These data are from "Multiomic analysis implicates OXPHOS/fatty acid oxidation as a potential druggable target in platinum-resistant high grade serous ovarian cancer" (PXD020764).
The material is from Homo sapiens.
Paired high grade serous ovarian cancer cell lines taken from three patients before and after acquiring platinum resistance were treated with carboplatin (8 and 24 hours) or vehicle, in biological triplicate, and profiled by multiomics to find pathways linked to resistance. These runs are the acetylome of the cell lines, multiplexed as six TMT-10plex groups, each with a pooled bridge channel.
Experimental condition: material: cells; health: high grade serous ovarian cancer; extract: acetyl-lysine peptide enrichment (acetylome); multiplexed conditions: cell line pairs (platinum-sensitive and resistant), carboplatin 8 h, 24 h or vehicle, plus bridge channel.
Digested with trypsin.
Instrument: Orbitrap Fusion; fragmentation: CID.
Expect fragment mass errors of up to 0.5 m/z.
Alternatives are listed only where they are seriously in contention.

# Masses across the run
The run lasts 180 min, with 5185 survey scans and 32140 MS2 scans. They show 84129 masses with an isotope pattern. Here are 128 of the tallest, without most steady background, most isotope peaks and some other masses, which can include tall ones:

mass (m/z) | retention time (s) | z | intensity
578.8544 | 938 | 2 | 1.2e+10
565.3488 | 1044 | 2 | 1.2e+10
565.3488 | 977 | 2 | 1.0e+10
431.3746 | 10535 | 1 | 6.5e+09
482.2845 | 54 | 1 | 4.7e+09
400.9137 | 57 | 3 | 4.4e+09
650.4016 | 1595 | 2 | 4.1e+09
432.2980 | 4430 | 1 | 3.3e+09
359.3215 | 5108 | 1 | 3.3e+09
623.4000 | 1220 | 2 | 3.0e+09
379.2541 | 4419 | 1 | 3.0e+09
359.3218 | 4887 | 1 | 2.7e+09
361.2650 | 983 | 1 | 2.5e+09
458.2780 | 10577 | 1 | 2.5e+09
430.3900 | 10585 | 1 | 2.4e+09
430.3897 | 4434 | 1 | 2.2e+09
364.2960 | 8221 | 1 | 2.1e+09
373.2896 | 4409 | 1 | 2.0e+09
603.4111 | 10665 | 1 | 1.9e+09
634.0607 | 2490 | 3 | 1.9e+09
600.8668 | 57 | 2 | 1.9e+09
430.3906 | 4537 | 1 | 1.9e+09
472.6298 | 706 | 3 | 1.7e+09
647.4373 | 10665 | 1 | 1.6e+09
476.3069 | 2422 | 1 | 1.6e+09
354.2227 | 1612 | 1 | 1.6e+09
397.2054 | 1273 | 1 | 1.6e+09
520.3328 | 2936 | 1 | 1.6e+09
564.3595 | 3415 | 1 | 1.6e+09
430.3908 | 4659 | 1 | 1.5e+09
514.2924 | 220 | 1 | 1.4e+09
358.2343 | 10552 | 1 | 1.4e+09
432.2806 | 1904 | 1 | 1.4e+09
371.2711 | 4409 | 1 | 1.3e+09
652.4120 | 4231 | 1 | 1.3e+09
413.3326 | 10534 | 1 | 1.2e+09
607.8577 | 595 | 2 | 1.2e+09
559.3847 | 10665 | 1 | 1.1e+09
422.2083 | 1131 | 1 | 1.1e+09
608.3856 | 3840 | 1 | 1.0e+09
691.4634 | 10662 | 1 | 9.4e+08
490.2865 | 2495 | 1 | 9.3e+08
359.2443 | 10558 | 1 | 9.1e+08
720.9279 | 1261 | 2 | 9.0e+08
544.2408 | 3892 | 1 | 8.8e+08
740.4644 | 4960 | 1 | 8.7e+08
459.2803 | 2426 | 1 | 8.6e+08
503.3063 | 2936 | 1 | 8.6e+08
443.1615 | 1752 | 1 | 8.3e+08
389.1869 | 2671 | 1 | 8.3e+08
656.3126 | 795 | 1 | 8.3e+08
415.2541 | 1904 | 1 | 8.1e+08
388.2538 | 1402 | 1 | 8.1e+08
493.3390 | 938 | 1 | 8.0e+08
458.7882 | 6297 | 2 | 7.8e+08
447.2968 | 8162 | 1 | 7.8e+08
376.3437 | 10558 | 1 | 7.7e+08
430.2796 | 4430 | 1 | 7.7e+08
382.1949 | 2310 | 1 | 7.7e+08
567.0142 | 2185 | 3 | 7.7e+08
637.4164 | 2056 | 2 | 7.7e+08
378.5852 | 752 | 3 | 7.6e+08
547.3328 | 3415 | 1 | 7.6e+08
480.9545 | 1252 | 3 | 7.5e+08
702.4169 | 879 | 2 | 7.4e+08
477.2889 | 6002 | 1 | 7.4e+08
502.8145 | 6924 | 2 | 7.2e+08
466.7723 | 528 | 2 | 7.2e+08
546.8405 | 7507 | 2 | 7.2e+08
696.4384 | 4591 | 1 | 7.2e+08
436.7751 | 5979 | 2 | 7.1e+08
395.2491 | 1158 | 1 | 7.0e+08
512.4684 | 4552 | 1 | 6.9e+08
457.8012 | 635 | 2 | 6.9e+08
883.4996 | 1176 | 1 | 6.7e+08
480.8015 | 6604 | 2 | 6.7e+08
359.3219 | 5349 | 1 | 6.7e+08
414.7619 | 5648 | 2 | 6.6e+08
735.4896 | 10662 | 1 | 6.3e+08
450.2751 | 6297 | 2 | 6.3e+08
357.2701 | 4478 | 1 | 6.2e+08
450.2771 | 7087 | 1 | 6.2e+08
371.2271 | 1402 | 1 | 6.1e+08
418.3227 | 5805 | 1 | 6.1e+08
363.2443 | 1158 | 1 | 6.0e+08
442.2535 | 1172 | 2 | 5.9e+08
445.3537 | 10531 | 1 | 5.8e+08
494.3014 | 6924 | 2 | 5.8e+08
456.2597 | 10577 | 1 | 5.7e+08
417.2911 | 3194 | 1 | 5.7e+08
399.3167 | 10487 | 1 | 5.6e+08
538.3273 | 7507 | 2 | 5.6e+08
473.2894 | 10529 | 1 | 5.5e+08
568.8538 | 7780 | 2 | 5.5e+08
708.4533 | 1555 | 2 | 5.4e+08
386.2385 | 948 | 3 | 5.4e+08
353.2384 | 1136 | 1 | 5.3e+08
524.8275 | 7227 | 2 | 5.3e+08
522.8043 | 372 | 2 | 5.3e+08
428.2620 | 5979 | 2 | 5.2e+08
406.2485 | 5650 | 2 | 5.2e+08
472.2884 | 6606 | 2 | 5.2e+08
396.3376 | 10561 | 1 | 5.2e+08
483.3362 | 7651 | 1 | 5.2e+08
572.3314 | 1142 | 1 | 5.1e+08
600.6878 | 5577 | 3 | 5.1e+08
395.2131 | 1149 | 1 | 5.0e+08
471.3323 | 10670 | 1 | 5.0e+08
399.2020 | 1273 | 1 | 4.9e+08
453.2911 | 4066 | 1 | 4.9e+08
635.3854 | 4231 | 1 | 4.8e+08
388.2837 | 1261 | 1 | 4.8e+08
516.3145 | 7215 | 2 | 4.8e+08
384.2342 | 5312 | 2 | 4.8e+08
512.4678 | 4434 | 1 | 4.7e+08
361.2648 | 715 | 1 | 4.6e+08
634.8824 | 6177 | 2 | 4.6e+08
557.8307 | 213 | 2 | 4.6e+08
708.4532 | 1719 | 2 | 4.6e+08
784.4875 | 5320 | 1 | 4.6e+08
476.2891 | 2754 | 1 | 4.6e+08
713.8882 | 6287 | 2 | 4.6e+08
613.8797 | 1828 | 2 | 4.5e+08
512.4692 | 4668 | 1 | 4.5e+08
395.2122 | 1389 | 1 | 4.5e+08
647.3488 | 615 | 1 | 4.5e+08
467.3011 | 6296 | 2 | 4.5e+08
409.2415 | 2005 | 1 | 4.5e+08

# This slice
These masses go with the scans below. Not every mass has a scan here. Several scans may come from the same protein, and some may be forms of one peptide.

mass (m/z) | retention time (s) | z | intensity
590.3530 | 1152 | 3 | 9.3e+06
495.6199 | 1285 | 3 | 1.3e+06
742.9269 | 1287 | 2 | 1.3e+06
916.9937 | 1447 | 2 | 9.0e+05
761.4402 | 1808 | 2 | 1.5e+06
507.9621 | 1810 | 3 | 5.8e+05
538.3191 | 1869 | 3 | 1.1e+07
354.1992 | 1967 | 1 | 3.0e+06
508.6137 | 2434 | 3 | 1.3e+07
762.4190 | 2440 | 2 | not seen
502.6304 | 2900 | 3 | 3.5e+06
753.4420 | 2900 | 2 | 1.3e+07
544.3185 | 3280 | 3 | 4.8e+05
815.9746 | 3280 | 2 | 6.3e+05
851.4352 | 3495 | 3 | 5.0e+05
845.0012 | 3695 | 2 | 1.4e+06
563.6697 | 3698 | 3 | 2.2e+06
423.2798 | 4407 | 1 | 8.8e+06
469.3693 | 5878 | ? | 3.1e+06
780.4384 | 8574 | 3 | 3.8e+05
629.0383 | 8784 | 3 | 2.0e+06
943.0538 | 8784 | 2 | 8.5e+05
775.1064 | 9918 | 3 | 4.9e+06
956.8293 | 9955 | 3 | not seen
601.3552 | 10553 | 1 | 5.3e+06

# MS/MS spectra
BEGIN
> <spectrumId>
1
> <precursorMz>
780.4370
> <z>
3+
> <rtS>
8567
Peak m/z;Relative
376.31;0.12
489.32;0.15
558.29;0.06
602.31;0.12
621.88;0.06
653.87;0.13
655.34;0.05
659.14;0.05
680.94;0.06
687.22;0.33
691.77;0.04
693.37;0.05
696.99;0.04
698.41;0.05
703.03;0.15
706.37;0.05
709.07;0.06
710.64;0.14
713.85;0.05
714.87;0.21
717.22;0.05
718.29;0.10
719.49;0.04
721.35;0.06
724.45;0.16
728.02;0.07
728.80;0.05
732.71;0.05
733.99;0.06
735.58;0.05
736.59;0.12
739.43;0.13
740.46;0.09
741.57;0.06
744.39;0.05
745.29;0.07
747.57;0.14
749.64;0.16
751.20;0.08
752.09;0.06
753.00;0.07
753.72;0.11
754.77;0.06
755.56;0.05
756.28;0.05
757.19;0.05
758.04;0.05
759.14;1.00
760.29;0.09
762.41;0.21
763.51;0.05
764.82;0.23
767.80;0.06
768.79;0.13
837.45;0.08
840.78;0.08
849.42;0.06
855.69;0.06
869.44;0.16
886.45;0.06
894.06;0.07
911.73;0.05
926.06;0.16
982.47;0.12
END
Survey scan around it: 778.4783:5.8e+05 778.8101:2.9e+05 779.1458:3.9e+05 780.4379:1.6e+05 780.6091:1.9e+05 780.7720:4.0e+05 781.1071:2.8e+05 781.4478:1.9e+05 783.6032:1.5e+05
Ions assigned:
376.31 → y1+ +K[TMT6plex]
489.32 → y2+ +L
602.31 → y3+ +L
739.43 → y4+ +H
886.45 → y5+ +F
558.29 → b3+ +[TMT6plex]-NLT
655.34 → b4+ +P
653.87 → b9++
926.06 → b13++
982.47 → b14++ +L
718.29 → b10-H2O++
869.44 → b12++ or y5-NH3+
Candidate: [TMT6plex]-NLTPM[Oxidation]NYNIFFHLLK[TMT6plex] (prob. 0.90)

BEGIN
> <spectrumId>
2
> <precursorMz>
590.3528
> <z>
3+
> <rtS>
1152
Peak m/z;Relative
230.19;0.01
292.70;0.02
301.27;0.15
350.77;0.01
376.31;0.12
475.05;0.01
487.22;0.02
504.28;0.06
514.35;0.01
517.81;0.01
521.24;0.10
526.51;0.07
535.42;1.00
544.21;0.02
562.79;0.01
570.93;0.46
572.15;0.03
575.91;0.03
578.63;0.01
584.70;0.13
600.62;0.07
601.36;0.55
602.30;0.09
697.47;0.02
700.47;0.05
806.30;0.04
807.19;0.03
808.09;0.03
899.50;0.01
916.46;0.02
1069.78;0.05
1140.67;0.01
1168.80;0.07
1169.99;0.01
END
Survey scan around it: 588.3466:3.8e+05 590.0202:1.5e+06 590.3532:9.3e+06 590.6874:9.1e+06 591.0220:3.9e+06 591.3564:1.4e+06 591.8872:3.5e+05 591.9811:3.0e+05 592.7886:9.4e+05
Ions assigned:
376.31 → y1+ +K[TMT6plex]
504.28 → y2+ +Q
601.36 → y3+ +P
301.27 → y3++
700.47 → y4+ +V
899.50 → b8+
1069.78 → b9+ +K[Acetyl]
535.42 → b9++
1168.80 → b10+ +V
697.47 → b12++ +PQ
487.22 → y2-NH3+
575.91 → b10-H2O++
602.30 → y3+ isotope
1169.99 → b10+ isotope
Candidate: [TMT6plex]-RSAPGGGSK[Acetyl]VPQK[TMT6plex] (prob. 0.99)

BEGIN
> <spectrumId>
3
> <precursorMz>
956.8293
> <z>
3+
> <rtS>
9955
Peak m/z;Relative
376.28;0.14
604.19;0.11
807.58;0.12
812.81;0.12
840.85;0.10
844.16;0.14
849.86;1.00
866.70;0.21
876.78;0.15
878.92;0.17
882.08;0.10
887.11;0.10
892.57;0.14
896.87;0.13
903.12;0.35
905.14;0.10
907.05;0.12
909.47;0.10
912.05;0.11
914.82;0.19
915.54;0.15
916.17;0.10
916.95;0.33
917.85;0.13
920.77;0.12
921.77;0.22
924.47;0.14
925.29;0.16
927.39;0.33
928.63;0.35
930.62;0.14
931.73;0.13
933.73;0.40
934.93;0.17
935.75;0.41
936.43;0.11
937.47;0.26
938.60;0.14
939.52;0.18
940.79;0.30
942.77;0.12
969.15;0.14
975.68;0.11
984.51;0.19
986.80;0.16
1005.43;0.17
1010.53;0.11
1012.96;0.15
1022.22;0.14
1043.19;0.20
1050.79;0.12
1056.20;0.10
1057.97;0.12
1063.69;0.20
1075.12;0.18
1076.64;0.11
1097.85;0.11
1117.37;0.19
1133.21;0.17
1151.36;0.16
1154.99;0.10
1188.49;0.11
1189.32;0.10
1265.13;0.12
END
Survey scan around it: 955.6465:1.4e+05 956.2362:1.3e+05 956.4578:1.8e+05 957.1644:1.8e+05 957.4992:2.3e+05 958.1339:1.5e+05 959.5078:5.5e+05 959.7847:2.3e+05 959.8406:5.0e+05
Ions assigned:
376.28 → y1+ +K[TMT6plex]
840.85 → y12++
876.78 → y13++ +A
1154.99 → y17++
1117.37 → b7+
1188.49 → b8+ +A
1097.85 → b16++
1133.21 → b17++ +A
1189.32 → b8+ isotope
Candidate: [TMT6plex]-GLC[Carbamidomethyl]HAYWAPNFWALYNALDK[TMT6plex] (prob. 0.98)

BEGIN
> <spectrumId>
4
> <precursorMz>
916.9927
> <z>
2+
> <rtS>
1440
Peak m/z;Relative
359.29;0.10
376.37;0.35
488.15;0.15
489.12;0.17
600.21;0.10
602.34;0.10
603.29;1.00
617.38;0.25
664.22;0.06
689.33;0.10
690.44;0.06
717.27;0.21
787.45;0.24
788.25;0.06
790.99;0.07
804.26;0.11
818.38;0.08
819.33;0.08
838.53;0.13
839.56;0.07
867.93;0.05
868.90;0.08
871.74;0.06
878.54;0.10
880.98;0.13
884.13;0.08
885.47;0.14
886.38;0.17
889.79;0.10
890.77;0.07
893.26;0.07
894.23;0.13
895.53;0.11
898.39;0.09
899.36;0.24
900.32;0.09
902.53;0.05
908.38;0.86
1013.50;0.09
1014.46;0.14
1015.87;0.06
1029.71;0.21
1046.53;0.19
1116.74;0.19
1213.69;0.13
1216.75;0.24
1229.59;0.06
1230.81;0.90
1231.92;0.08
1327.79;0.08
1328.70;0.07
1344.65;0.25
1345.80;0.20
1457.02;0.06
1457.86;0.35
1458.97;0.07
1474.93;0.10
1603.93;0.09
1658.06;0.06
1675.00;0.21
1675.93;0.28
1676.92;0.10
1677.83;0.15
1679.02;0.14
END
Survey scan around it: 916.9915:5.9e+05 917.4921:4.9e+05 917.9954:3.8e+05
Ions assigned:
376.37 → y1+ +K[TMT6plex]
617.38 → y3+ +QL
1029.71 → y6+ +NQK[Acetyl]
1116.74 → y7+ +S
1230.81 → y8+ +N
1474.93 → y10+ +ED
359.29 → b1+ +[TMT6plex]-E
488.15 → b2+ +E
603.29 → b3+ +D
717.27 → b4+ +N
804.26 → b5+ +S
1046.53 → b7+ +NQ
1216.75 → b8+ +K[Acetyl]
1344.65 → b9+ +Q
1457.86 → b10+ +L
1213.69 → y8-NH3+
1457.02 → y10-H2O+
689.33 → a4+
787.45 → y4+ or b5-NH3+
1327.79 → y9-H2O+ or b9-NH3+
908.38 → precursor-H2O++
1231.92 → y8+ isotope
1458.97 → b10+ isotope
Candidate: [TMT6plex]-EEDNSNQK[Acetyl]QLK[TMT6plex] (prob. 0.99)

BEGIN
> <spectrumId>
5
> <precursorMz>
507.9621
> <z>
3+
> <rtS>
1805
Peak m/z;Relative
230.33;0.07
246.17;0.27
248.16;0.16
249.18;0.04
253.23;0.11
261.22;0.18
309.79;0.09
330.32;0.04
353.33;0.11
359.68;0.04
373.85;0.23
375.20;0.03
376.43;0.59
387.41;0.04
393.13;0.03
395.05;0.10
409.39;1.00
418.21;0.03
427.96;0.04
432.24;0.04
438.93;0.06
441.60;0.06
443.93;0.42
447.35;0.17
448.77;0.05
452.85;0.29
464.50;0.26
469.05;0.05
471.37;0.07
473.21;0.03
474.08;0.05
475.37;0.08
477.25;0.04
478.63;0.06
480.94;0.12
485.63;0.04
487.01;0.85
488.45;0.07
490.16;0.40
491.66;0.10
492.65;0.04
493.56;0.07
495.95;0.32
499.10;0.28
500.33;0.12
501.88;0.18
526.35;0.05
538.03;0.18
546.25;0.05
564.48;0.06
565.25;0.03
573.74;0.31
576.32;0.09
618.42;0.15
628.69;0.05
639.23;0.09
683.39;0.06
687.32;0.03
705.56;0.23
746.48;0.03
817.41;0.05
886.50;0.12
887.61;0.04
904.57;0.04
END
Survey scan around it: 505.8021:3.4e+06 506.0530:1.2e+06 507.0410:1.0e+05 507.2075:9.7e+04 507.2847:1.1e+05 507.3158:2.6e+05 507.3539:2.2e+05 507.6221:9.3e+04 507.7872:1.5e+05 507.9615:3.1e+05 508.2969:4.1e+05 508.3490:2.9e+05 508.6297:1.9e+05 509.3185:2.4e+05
Ions assigned:
376.43 → y1+ +K[TMT6plex]
253.23 → y2++ +E
705.56 → y4+ +SI
353.33 → y4++
526.35 → y7++ +M[Oxidation]QA
471.37 → b2+ +[TMT6plex]-AK[Acetyl]
746.48 → b4+ +M[Oxidation]Q
373.85 → b4++
817.41 → b5+ +A
409.39 → b5++
573.74 → b8++ +SIE
309.79 → b3++ or y3++
443.93 → b6-H2O++ or y6-H2O++
452.85 → y6++ or b6++
618.42 → y3+ or b3+
886.50 → b6-H2O+ or y6-H2O+
Candidate: [TMT6plex]-AK[Acetyl]M[Oxidation]QASIEK[TMT6plex] (prob. 0.99)

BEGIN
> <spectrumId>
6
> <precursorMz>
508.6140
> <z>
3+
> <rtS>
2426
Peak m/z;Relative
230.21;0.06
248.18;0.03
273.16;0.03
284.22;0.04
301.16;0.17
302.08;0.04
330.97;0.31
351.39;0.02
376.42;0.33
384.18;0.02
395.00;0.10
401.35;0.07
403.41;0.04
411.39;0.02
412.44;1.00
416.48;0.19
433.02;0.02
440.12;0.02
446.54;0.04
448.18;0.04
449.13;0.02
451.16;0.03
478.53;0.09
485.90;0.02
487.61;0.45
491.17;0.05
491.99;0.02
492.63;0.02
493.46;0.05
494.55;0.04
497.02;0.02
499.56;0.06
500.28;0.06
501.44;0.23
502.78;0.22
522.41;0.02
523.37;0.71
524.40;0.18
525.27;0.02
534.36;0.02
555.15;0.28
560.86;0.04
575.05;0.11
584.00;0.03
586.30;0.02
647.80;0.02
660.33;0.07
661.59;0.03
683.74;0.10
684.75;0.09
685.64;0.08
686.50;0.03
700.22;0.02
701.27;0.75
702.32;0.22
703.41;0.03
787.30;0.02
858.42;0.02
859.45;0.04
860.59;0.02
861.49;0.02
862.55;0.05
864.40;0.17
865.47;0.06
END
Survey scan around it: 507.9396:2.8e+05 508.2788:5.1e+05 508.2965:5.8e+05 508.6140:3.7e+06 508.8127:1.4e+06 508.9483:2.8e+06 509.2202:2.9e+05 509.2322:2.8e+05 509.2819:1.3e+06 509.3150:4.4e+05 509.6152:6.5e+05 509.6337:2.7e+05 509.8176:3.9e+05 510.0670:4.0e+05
Ions assigned:
376.42 → y1+ +K[TMT6plex]
523.37 → y2+ +F
660.33 → y3+ +H
330.97 → y3++
412.44 → y4++ +Y
555.15 → y6++ +K[Acetyl]D
301.16 → b1+ +[TMT6plex]-A
586.30 → b3+ +DK[Acetyl]
701.27 → b4+ +D
864.40 → b5+ +Y
501.44 → b6++ +H
575.05 → b7++ +F
273.16 → a1+
502.78 → precursor-H2O+++
524.40 → y2+ isotope
702.32 → b4+ isotope
865.47 → b5+ isotope
Candidate: [TMT6plex]-ADK[Acetyl]DYHFK[TMT6plex] (prob. 0.99)

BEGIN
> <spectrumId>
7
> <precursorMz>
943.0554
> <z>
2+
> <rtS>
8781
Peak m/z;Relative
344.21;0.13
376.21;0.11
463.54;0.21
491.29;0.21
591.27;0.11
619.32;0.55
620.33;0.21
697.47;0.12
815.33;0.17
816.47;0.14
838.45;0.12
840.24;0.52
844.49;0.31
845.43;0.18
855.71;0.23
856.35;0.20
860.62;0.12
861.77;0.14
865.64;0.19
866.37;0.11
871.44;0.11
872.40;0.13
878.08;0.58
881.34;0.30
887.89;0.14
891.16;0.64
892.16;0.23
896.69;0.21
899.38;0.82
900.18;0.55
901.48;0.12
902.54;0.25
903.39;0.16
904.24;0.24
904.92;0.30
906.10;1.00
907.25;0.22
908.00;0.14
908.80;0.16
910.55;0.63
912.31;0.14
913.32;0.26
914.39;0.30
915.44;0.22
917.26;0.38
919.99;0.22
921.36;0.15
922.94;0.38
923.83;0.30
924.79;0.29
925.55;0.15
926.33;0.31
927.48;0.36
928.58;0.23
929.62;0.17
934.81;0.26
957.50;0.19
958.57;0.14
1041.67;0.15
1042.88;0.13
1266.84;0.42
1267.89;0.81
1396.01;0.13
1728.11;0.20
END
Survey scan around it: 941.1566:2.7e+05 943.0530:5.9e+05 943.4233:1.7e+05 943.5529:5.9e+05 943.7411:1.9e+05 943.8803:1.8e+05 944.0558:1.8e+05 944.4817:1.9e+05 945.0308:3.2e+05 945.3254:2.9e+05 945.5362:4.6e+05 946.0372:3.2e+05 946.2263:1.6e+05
Ions assigned:
376.21 → y1+ +K[TMT6plex]
697.47 → y4+ +SFS
844.49 → y5+ +F
957.50 → y6+ +I
1266.84 → y9+ +PVI
344.21 → b1+ +[TMT6plex]-N
491.29 → b2+ +F
619.32 → b3+ +Q
815.33 → b5+ +PV
1041.67 → b7+ +II
910.55 → b6-H2O+
591.27 → a3+
463.54 → y2+ or a2+
620.33 → b3+ isotope
845.43 → y5+ isotope
958.57 → y6+ isotope
Candidate: [TMT6plex]-NFQPVIIFSFSK[TMT6plex] (prob. 0.99)

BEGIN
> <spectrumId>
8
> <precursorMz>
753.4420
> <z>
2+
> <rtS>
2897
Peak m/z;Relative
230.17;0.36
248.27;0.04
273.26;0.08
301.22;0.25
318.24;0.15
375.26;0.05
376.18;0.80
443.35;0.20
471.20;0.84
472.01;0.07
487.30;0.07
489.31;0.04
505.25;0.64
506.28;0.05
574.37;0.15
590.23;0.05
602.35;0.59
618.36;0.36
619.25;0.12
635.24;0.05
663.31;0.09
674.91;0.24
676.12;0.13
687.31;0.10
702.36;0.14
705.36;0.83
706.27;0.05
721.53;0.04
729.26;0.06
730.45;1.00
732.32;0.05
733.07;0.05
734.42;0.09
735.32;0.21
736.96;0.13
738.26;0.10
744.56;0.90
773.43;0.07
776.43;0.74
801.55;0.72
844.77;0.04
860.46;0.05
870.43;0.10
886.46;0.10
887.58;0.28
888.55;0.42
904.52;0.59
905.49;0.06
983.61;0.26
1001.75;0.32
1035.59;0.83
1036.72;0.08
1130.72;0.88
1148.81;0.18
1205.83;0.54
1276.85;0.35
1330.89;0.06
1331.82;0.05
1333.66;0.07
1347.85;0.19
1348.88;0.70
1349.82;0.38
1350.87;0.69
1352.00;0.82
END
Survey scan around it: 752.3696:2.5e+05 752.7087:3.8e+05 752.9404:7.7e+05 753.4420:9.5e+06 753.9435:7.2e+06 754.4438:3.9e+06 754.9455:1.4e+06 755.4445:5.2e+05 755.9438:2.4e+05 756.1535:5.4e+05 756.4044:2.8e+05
Compared with scan 5, the neutral mass is about 16.00 Da lighter. The peaks in common include that scan's b2+, y1+ and y4+. Shifted by that mass: scan 5's b4+ to 730.45, b5+ to 801.55.
Ions assigned:
376.18 → y1+ +K[TMT6plex]
505.25 → y2+ +E
618.36 → y3+ +I
705.36 → y4+ +S
776.43 → y5+ +A
904.52 → y6+ +Q
1035.59 → y7+ +M
1205.83 → y8+ +K[Acetyl]
301.22 → b1+ +[TMT6plex]-A
471.20 → b2+ +K[Acetyl]
602.35 → b3+ +M
730.45 → b4+ +Q
801.55 → b5+ +A
888.55 → b6+ +S
1001.75 → b7+ +I
1130.72 → b8+ +E
487.30 → y2-H2O+
687.31 → y4-H2O+
886.46 → y6-H2O+
887.58 → y6-NH3+
870.43 → b6-H2O+
983.61 → b7-H2O+
273.26 → a1+
443.35 → a2+
574.37 → a3+
702.36 → a4+
773.43 → a5+
860.46 → a6+
744.56 → precursor-H2O++
472.01 → b2+ isotope
506.28 → y2+ isotope
619.25 → y3+ isotope
706.27 → y4+ isotope
905.49 → y6+ isotope
1036.72 → y7+ isotope
Candidate: [TMT6plex]-AK[Acetyl]MQASIEK[TMT6plex] (prob. 0.99)

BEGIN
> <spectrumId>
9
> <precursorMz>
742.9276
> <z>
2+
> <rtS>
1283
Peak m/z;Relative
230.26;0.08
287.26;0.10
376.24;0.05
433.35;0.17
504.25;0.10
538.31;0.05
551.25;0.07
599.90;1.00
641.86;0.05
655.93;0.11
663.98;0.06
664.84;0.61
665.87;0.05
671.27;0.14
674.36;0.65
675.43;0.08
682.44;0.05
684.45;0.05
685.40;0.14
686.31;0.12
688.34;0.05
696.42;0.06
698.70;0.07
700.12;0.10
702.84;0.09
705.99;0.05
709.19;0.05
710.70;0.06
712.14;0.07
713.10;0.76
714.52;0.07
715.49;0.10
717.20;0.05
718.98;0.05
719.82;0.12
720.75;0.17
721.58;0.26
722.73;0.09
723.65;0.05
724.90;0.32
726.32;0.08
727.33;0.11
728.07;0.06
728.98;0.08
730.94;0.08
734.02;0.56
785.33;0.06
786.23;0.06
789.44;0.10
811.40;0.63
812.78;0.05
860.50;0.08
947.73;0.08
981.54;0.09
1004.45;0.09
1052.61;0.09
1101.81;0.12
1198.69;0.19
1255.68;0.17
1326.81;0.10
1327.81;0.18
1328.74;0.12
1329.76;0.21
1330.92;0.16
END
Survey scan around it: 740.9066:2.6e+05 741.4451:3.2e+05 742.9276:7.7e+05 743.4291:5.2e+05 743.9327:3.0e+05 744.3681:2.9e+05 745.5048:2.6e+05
Ions assigned:
376.24 → y1+ +K[TMT6plex]
433.35 → y2+ +G
504.25 → y3+ +A
674.36 → y4+ +K[Acetyl]
789.44 → y5+ +D
860.50 → y6+ +A
947.73 → y7+ +S
1004.45 → y8+ +G
1101.81 → y9+ +P
551.25 → y9++
1198.69 → y10+ +P
599.90 → y10++
287.26 → b1+ +[TMT6plex]-G
538.31 → b4+ +PPG
696.42 → b6+ +SA
811.40 → b7+ +D
981.54 → b8+ +K[Acetyl]
1052.61 → b9+ +A
734.02 → precursor-H2O++
675.43 → y4+ isotope
Candidate: [TMT6plex]-GPPGSADK[Acetyl]AGK[TMT6plex] (prob. 0.99)

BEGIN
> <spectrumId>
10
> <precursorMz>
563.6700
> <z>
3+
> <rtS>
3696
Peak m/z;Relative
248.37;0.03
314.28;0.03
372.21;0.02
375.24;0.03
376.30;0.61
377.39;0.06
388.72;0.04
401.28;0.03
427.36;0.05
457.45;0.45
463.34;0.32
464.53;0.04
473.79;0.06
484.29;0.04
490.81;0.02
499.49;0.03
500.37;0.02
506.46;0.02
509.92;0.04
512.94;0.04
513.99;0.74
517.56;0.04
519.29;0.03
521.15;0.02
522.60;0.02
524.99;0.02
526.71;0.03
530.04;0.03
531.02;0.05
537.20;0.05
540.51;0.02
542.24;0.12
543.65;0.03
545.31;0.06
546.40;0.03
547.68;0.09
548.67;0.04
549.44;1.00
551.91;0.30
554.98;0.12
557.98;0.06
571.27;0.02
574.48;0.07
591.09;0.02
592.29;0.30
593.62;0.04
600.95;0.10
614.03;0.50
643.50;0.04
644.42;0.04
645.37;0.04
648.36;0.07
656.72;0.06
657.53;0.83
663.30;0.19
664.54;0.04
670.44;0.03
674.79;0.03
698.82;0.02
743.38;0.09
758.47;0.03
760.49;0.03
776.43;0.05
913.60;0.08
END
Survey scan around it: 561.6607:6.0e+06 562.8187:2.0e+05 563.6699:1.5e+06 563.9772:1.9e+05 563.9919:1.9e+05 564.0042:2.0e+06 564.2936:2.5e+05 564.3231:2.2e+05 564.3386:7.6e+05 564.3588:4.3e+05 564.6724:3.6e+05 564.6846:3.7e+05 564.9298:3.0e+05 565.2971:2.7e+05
Ions assigned:
376.30 → y1+ +K[TMT6plex]
463.34 → y2+ +S
592.29 → y3+ +E
663.30 → y4+ +A
776.43 → y5+ +L
473.79 → y6++ +K[Acetyl]
644.42 → b5+
743.38 → b6+ +V
913.60 → b7+ +K[Acetyl]
457.45 → b7++
513.99 → b8++ +L
549.44 → b9++ +A
614.03 → b10++ +E
657.53 → b11++ +S
645.37 → y4-H2O+
758.47 → y5-H2O+
484.29 → b3-H2O+
377.39 → y1+ isotope
464.53 → y2+ isotope
Candidate: [TMT6plex]-ASNAAVK[Acetyl]LAESK[TMT6plex] (prob. 0.99)

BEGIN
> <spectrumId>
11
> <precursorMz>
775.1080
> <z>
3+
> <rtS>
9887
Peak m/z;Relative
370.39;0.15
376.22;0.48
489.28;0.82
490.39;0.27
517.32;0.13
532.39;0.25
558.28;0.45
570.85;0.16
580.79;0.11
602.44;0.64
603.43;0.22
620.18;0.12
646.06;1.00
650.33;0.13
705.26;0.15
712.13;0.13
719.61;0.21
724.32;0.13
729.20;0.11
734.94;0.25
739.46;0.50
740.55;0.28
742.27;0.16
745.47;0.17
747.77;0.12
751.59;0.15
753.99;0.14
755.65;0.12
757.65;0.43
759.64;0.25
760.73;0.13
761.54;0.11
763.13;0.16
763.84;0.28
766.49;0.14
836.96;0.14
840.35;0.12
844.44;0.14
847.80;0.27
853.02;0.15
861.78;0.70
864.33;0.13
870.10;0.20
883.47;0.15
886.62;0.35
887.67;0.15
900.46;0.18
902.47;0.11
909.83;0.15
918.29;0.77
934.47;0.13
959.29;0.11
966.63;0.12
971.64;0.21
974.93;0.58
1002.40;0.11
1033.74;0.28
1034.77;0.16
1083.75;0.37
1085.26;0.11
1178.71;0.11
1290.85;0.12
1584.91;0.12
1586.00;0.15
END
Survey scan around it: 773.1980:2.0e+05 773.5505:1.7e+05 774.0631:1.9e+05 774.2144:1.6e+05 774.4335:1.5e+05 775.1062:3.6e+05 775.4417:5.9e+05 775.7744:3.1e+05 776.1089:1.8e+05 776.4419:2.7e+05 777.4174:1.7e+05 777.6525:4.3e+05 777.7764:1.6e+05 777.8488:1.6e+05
Against scan 1, this peptide measures about 15.99 Da lighter. Recurring here: scan 1's b3+, y1+, y2+, y3+, y4+ and y5+. Shifted by that mass, divided by the ion's charge: scan 1's b9++ to 646.06, b13++ to 918.29, b14++ to 974.93.
Ions assigned:
376.22 → y1+ +K[TMT6plex]
489.28 → y2+ +L
602.44 → y3+ +L
739.46 → y4+ +H
370.39 → y4++
886.62 → y5+ +F
1033.74 → y6+ +F
517.32 → y6++
934.47 → y13++
558.28 → b3+ +[TMT6plex]-NLT
900.46 → b6+ +PMN
532.39 → b7++ +Y
646.06 → b9++ +NI
719.61 → b10++ +F
1584.91 → b11+ +F
861.78 → b12++ +H
918.29 → b13++ +L
974.93 → b14++ +L
883.47 → y12++ or b6-NH3+
490.39 → y2+ isotope
603.43 → y3+ isotope
740.55 → y4+ isotope
887.67 → y5+ isotope
1034.77 → y6+ isotope
Candidate: [TMT6plex]-NLTPMNYNIFFHLLK[TMT6plex] (prob. 0.99)

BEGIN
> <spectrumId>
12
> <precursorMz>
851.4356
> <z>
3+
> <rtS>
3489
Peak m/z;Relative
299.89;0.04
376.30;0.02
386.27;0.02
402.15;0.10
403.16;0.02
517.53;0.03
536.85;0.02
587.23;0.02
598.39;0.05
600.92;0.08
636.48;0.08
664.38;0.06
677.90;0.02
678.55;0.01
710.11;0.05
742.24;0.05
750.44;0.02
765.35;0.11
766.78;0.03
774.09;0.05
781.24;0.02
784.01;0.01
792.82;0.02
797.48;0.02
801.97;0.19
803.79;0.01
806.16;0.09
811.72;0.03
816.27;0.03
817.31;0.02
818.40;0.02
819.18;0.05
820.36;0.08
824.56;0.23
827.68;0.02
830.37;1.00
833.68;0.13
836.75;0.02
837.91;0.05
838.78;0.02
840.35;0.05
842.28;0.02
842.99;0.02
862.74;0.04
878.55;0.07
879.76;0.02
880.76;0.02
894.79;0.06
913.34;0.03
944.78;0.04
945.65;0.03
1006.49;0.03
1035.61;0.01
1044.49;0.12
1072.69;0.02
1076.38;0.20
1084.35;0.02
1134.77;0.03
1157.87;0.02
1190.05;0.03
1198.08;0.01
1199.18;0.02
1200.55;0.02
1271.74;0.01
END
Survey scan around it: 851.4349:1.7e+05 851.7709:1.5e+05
Ions assigned:
402.15 → y3+ +GK[Acetyl]R
664.38 → y5+ +FD
765.35 → y6+ +T
878.55 → y7+ +L
1006.49 → y8+ +Q
1134.77 → y9+ +Q
598.39 → b3+ +[TMT6plex]-RPD
299.89 → b3++
600.92 → b8++
1271.74 → b9+ +A
636.48 → b9++
710.11 → b10++ +M[Oxidation]
774.09 → b11++ +Q
837.91 → b12++ +Q
1076.38 → b16++
1044.49 → a7+
403.16 → y3+ isotope
Candidate: [TMT6plex]-RPDFAQQQAM[Oxidation]QQLTFDGK[Acetyl]R (prob. 0.99)

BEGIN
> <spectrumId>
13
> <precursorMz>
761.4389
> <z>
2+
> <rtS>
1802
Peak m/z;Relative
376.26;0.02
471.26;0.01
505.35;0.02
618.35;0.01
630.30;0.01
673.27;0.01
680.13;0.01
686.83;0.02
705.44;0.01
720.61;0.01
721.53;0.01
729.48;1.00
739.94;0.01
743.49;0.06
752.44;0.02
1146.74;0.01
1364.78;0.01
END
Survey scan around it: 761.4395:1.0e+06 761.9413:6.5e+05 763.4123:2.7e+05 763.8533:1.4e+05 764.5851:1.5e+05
Ions assigned:
376.26 → y1+ +K[TMT6plex]
505.35 → y2+ +E
729.48 → b4-NH3+
752.44 → precursor-H2O++
Candidate: [TMT6plex]-AK[Acetyl]M[Oxidation]QASIEK[TMT6plex] (prob. 0.99)

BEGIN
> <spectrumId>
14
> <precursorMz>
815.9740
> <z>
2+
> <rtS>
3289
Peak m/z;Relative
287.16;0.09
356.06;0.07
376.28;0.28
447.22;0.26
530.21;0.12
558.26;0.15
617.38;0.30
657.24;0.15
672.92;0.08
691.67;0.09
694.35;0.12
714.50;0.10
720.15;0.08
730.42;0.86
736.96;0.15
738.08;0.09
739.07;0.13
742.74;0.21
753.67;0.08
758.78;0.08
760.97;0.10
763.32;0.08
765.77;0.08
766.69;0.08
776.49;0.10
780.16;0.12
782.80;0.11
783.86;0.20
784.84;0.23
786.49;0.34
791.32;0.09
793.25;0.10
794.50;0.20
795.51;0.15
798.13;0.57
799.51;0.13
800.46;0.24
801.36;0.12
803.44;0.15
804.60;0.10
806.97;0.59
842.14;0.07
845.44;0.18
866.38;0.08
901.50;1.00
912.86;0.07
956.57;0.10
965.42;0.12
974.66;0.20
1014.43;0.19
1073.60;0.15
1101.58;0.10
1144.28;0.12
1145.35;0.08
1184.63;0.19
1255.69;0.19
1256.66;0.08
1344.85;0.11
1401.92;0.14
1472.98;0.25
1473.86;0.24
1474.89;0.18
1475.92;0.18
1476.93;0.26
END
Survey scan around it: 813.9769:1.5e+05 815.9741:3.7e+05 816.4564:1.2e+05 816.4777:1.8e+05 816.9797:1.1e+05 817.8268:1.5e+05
Ions assigned:
376.28 → y1+ +K[TMT6plex]
447.22 → y2+ +A
617.38 → y3+ +K[Acetyl]
730.42 → y4+ +I
845.44 → y5+ +D
974.66 → y6+ +E
1073.60 → y7+ +V
1344.85 → y10+ +PSS
672.92 → y10++
287.16 → b1+ +[TMT6plex]-G
558.26 → b4+ +PSS
657.24 → b5+ +V
786.49 → b6+ +E
901.50 → b7+ +D
1014.43 → b8+ +I
1184.63 → b9+ +K[Acetyl]
1255.69 → b10+ +A
956.57 → y6-H2O+
356.06 → a2+
530.21 → a4+
806.97 → precursor-H2O++
1256.66 → b10+ isotope
Candidate: [TMT6plex]-GPSSVEDIK[Acetyl]AK[TMT6plex] (prob. 0.99)

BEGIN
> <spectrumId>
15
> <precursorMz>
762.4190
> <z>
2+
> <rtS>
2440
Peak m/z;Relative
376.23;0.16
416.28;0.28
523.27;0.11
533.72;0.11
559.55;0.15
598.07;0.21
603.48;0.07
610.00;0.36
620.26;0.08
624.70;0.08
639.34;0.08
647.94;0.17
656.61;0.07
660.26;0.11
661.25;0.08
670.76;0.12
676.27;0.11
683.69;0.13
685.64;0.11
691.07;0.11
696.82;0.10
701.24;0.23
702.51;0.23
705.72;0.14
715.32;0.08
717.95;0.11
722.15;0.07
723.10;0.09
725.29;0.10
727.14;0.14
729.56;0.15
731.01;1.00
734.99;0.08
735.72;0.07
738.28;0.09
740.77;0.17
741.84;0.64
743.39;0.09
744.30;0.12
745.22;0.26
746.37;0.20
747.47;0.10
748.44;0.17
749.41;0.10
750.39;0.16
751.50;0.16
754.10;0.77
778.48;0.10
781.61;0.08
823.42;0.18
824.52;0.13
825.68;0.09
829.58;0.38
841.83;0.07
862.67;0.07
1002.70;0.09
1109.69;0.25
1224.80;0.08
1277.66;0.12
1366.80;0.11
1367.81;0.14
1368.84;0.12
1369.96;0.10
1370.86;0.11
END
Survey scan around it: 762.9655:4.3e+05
Same neutral mass as scan 6, in a different charge state and at about the same time. The peaks in common include scan 6's b4+, y1+, y2+ and y3+.
Ions assigned:
376.23 → y1+ +K[TMT6plex]
523.27 → y2+ +F
660.26 → y3+ +H
823.42 → y4+ +Y
416.28 → b2+ +[TMT6plex]-AD
701.24 → b4+ +K[Acetyl]D
603.48 → y7-H2O++
Candidate: [TMT6plex]-ADK[Acetyl]DYHFK[TMT6plex] (prob. 0.90)

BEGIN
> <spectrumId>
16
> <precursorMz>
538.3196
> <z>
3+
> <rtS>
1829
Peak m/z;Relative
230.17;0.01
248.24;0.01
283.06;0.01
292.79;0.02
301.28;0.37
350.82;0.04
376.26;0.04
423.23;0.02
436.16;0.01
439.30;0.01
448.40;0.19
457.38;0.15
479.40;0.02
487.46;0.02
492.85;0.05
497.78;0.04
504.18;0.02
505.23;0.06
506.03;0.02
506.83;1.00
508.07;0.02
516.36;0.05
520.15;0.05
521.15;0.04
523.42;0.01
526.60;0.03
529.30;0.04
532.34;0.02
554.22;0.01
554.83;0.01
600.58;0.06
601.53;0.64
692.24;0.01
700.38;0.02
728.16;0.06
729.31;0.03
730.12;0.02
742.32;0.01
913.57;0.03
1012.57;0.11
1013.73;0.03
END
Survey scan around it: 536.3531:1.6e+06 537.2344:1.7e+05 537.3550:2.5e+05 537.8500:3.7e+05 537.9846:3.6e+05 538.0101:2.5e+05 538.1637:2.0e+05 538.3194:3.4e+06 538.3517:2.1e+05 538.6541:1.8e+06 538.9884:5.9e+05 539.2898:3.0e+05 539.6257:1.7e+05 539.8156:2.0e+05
Compared with scan 2, this peptide measures about 156.10 Da lighter. Shared peaks include that scan's y1+, y3+ and y3++. Shifted by that mass: that scan's b9+ to 913.57 (b8+ here), b10+ to 1012.57 (b9+ here).
Ions assigned:
376.26 → y1+ +K[TMT6plex]
601.53 → y3+ +PQ
301.28 → y3++
350.82 → y4++ +V
913.57 → b8+
1012.57 → b9+ +V
506.83 → b9++
448.40 → b8-H2O++
497.78 → b9-H2O++
457.38 → b8++ or a3+
1013.73 → b9+ isotope
Candidate: [TMT6plex]-SAPGGGSK[Acetyl]VPQK[TMT6plex] (prob. 0.99)

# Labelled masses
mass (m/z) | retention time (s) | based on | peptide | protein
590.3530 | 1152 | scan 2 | [TMT6plex]-RSAPGGGSK[Acetyl]VPQK[TMT6plex] | NPM1
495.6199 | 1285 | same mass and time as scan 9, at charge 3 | [TMT6plex]-GPPGSADK[Acetyl]AGK[TMT6plex] | MTREX
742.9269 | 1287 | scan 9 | [TMT6plex]-GPPGSADK[Acetyl]AGK[TMT6plex] | MTREX
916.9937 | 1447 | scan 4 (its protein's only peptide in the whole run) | [TMT6plex]-EEDNSNQK[Acetyl]QLK[TMT6plex] | QSER1 (rests on one peptide)
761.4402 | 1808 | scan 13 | [TMT6plex]-AK[Acetyl]M[Oxidation]QASIEK[TMT6plex] | NPM1
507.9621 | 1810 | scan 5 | [TMT6plex]-AK[Acetyl]M[Oxidation]QASIEK[TMT6plex] | NPM1
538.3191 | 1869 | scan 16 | [TMT6plex]-SAPGGGSK[Acetyl]VPQK[TMT6plex] | NPM1
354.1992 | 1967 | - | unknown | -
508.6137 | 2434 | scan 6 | [TMT6plex]-ADK[Acetyl]DYHFK[TMT6plex] | NPM1
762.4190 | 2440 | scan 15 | [TMT6plex]-ADK[Acetyl]DYHFK[TMT6plex] | NPM1
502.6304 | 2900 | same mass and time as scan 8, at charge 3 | [TMT6plex]-AK[Acetyl]MQASIEK[TMT6plex] | NPM1
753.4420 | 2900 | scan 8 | [TMT6plex]-AK[Acetyl]MQASIEK[TMT6plex] | NPM1
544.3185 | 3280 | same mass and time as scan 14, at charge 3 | [TMT6plex]-GPSSVEDIK[Acetyl]AK[TMT6plex] | NPM1
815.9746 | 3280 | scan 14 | [TMT6plex]-GPSSVEDIK[Acetyl]AK[TMT6plex] | NPM1
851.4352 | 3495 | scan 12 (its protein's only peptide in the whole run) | [TMT6plex]-RPDFAQQQAM[Oxidation]QQLTFDGK[Acetyl]R | WDR33 (rests on one peptide)
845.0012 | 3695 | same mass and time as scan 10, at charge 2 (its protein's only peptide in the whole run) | [TMT6plex]-ASNAAVK[Acetyl]LAESK[TMT6plex] | SCAF11 (rests on one peptide)
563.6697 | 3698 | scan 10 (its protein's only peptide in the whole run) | [TMT6plex]-ASNAAVK[Acetyl]LAESK[TMT6plex] | SCAF11 (rests on one peptide)
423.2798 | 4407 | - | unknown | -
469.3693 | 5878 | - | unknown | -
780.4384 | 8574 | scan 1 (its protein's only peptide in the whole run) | [TMT6plex]-NLTPM[Oxidation]NYNIFFHLLK[TMT6plex] | TFB2M (rests on one peptide)
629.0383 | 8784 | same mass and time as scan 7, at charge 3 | [TMT6plex]-NFQPVIIFSFSK[TMT6plex] | MTREX
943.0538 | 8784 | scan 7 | [TMT6plex]-NFQPVIIFSFSK[TMT6plex] | MTREX
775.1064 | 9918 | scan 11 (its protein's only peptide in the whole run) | [TMT6plex]-NLTPMNYNIFFHLLK[TMT6plex] | TFB2M (rests on one peptide)
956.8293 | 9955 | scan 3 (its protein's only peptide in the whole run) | [TMT6plex]-GLC[Carbamidomethyl]HAYWAPNFWALYNALDK[TMT6plex] | ALG8 (rests on one peptide)
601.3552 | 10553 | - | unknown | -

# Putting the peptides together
- Scans 2, 5, 6, 8, 13, 14, 15 and 16: 5 peptides of Nucleophosmin (NPM1, P06748). These scans cover residues 25-32, 142-154 and 240-257 of its 294 residues.
- Scans 7 and 9: 2 peptides of Exosome RNA helicase MTR4 (MTREX, P42285). These scans cover residues 36-46 and 385-396 of its 1042 residues.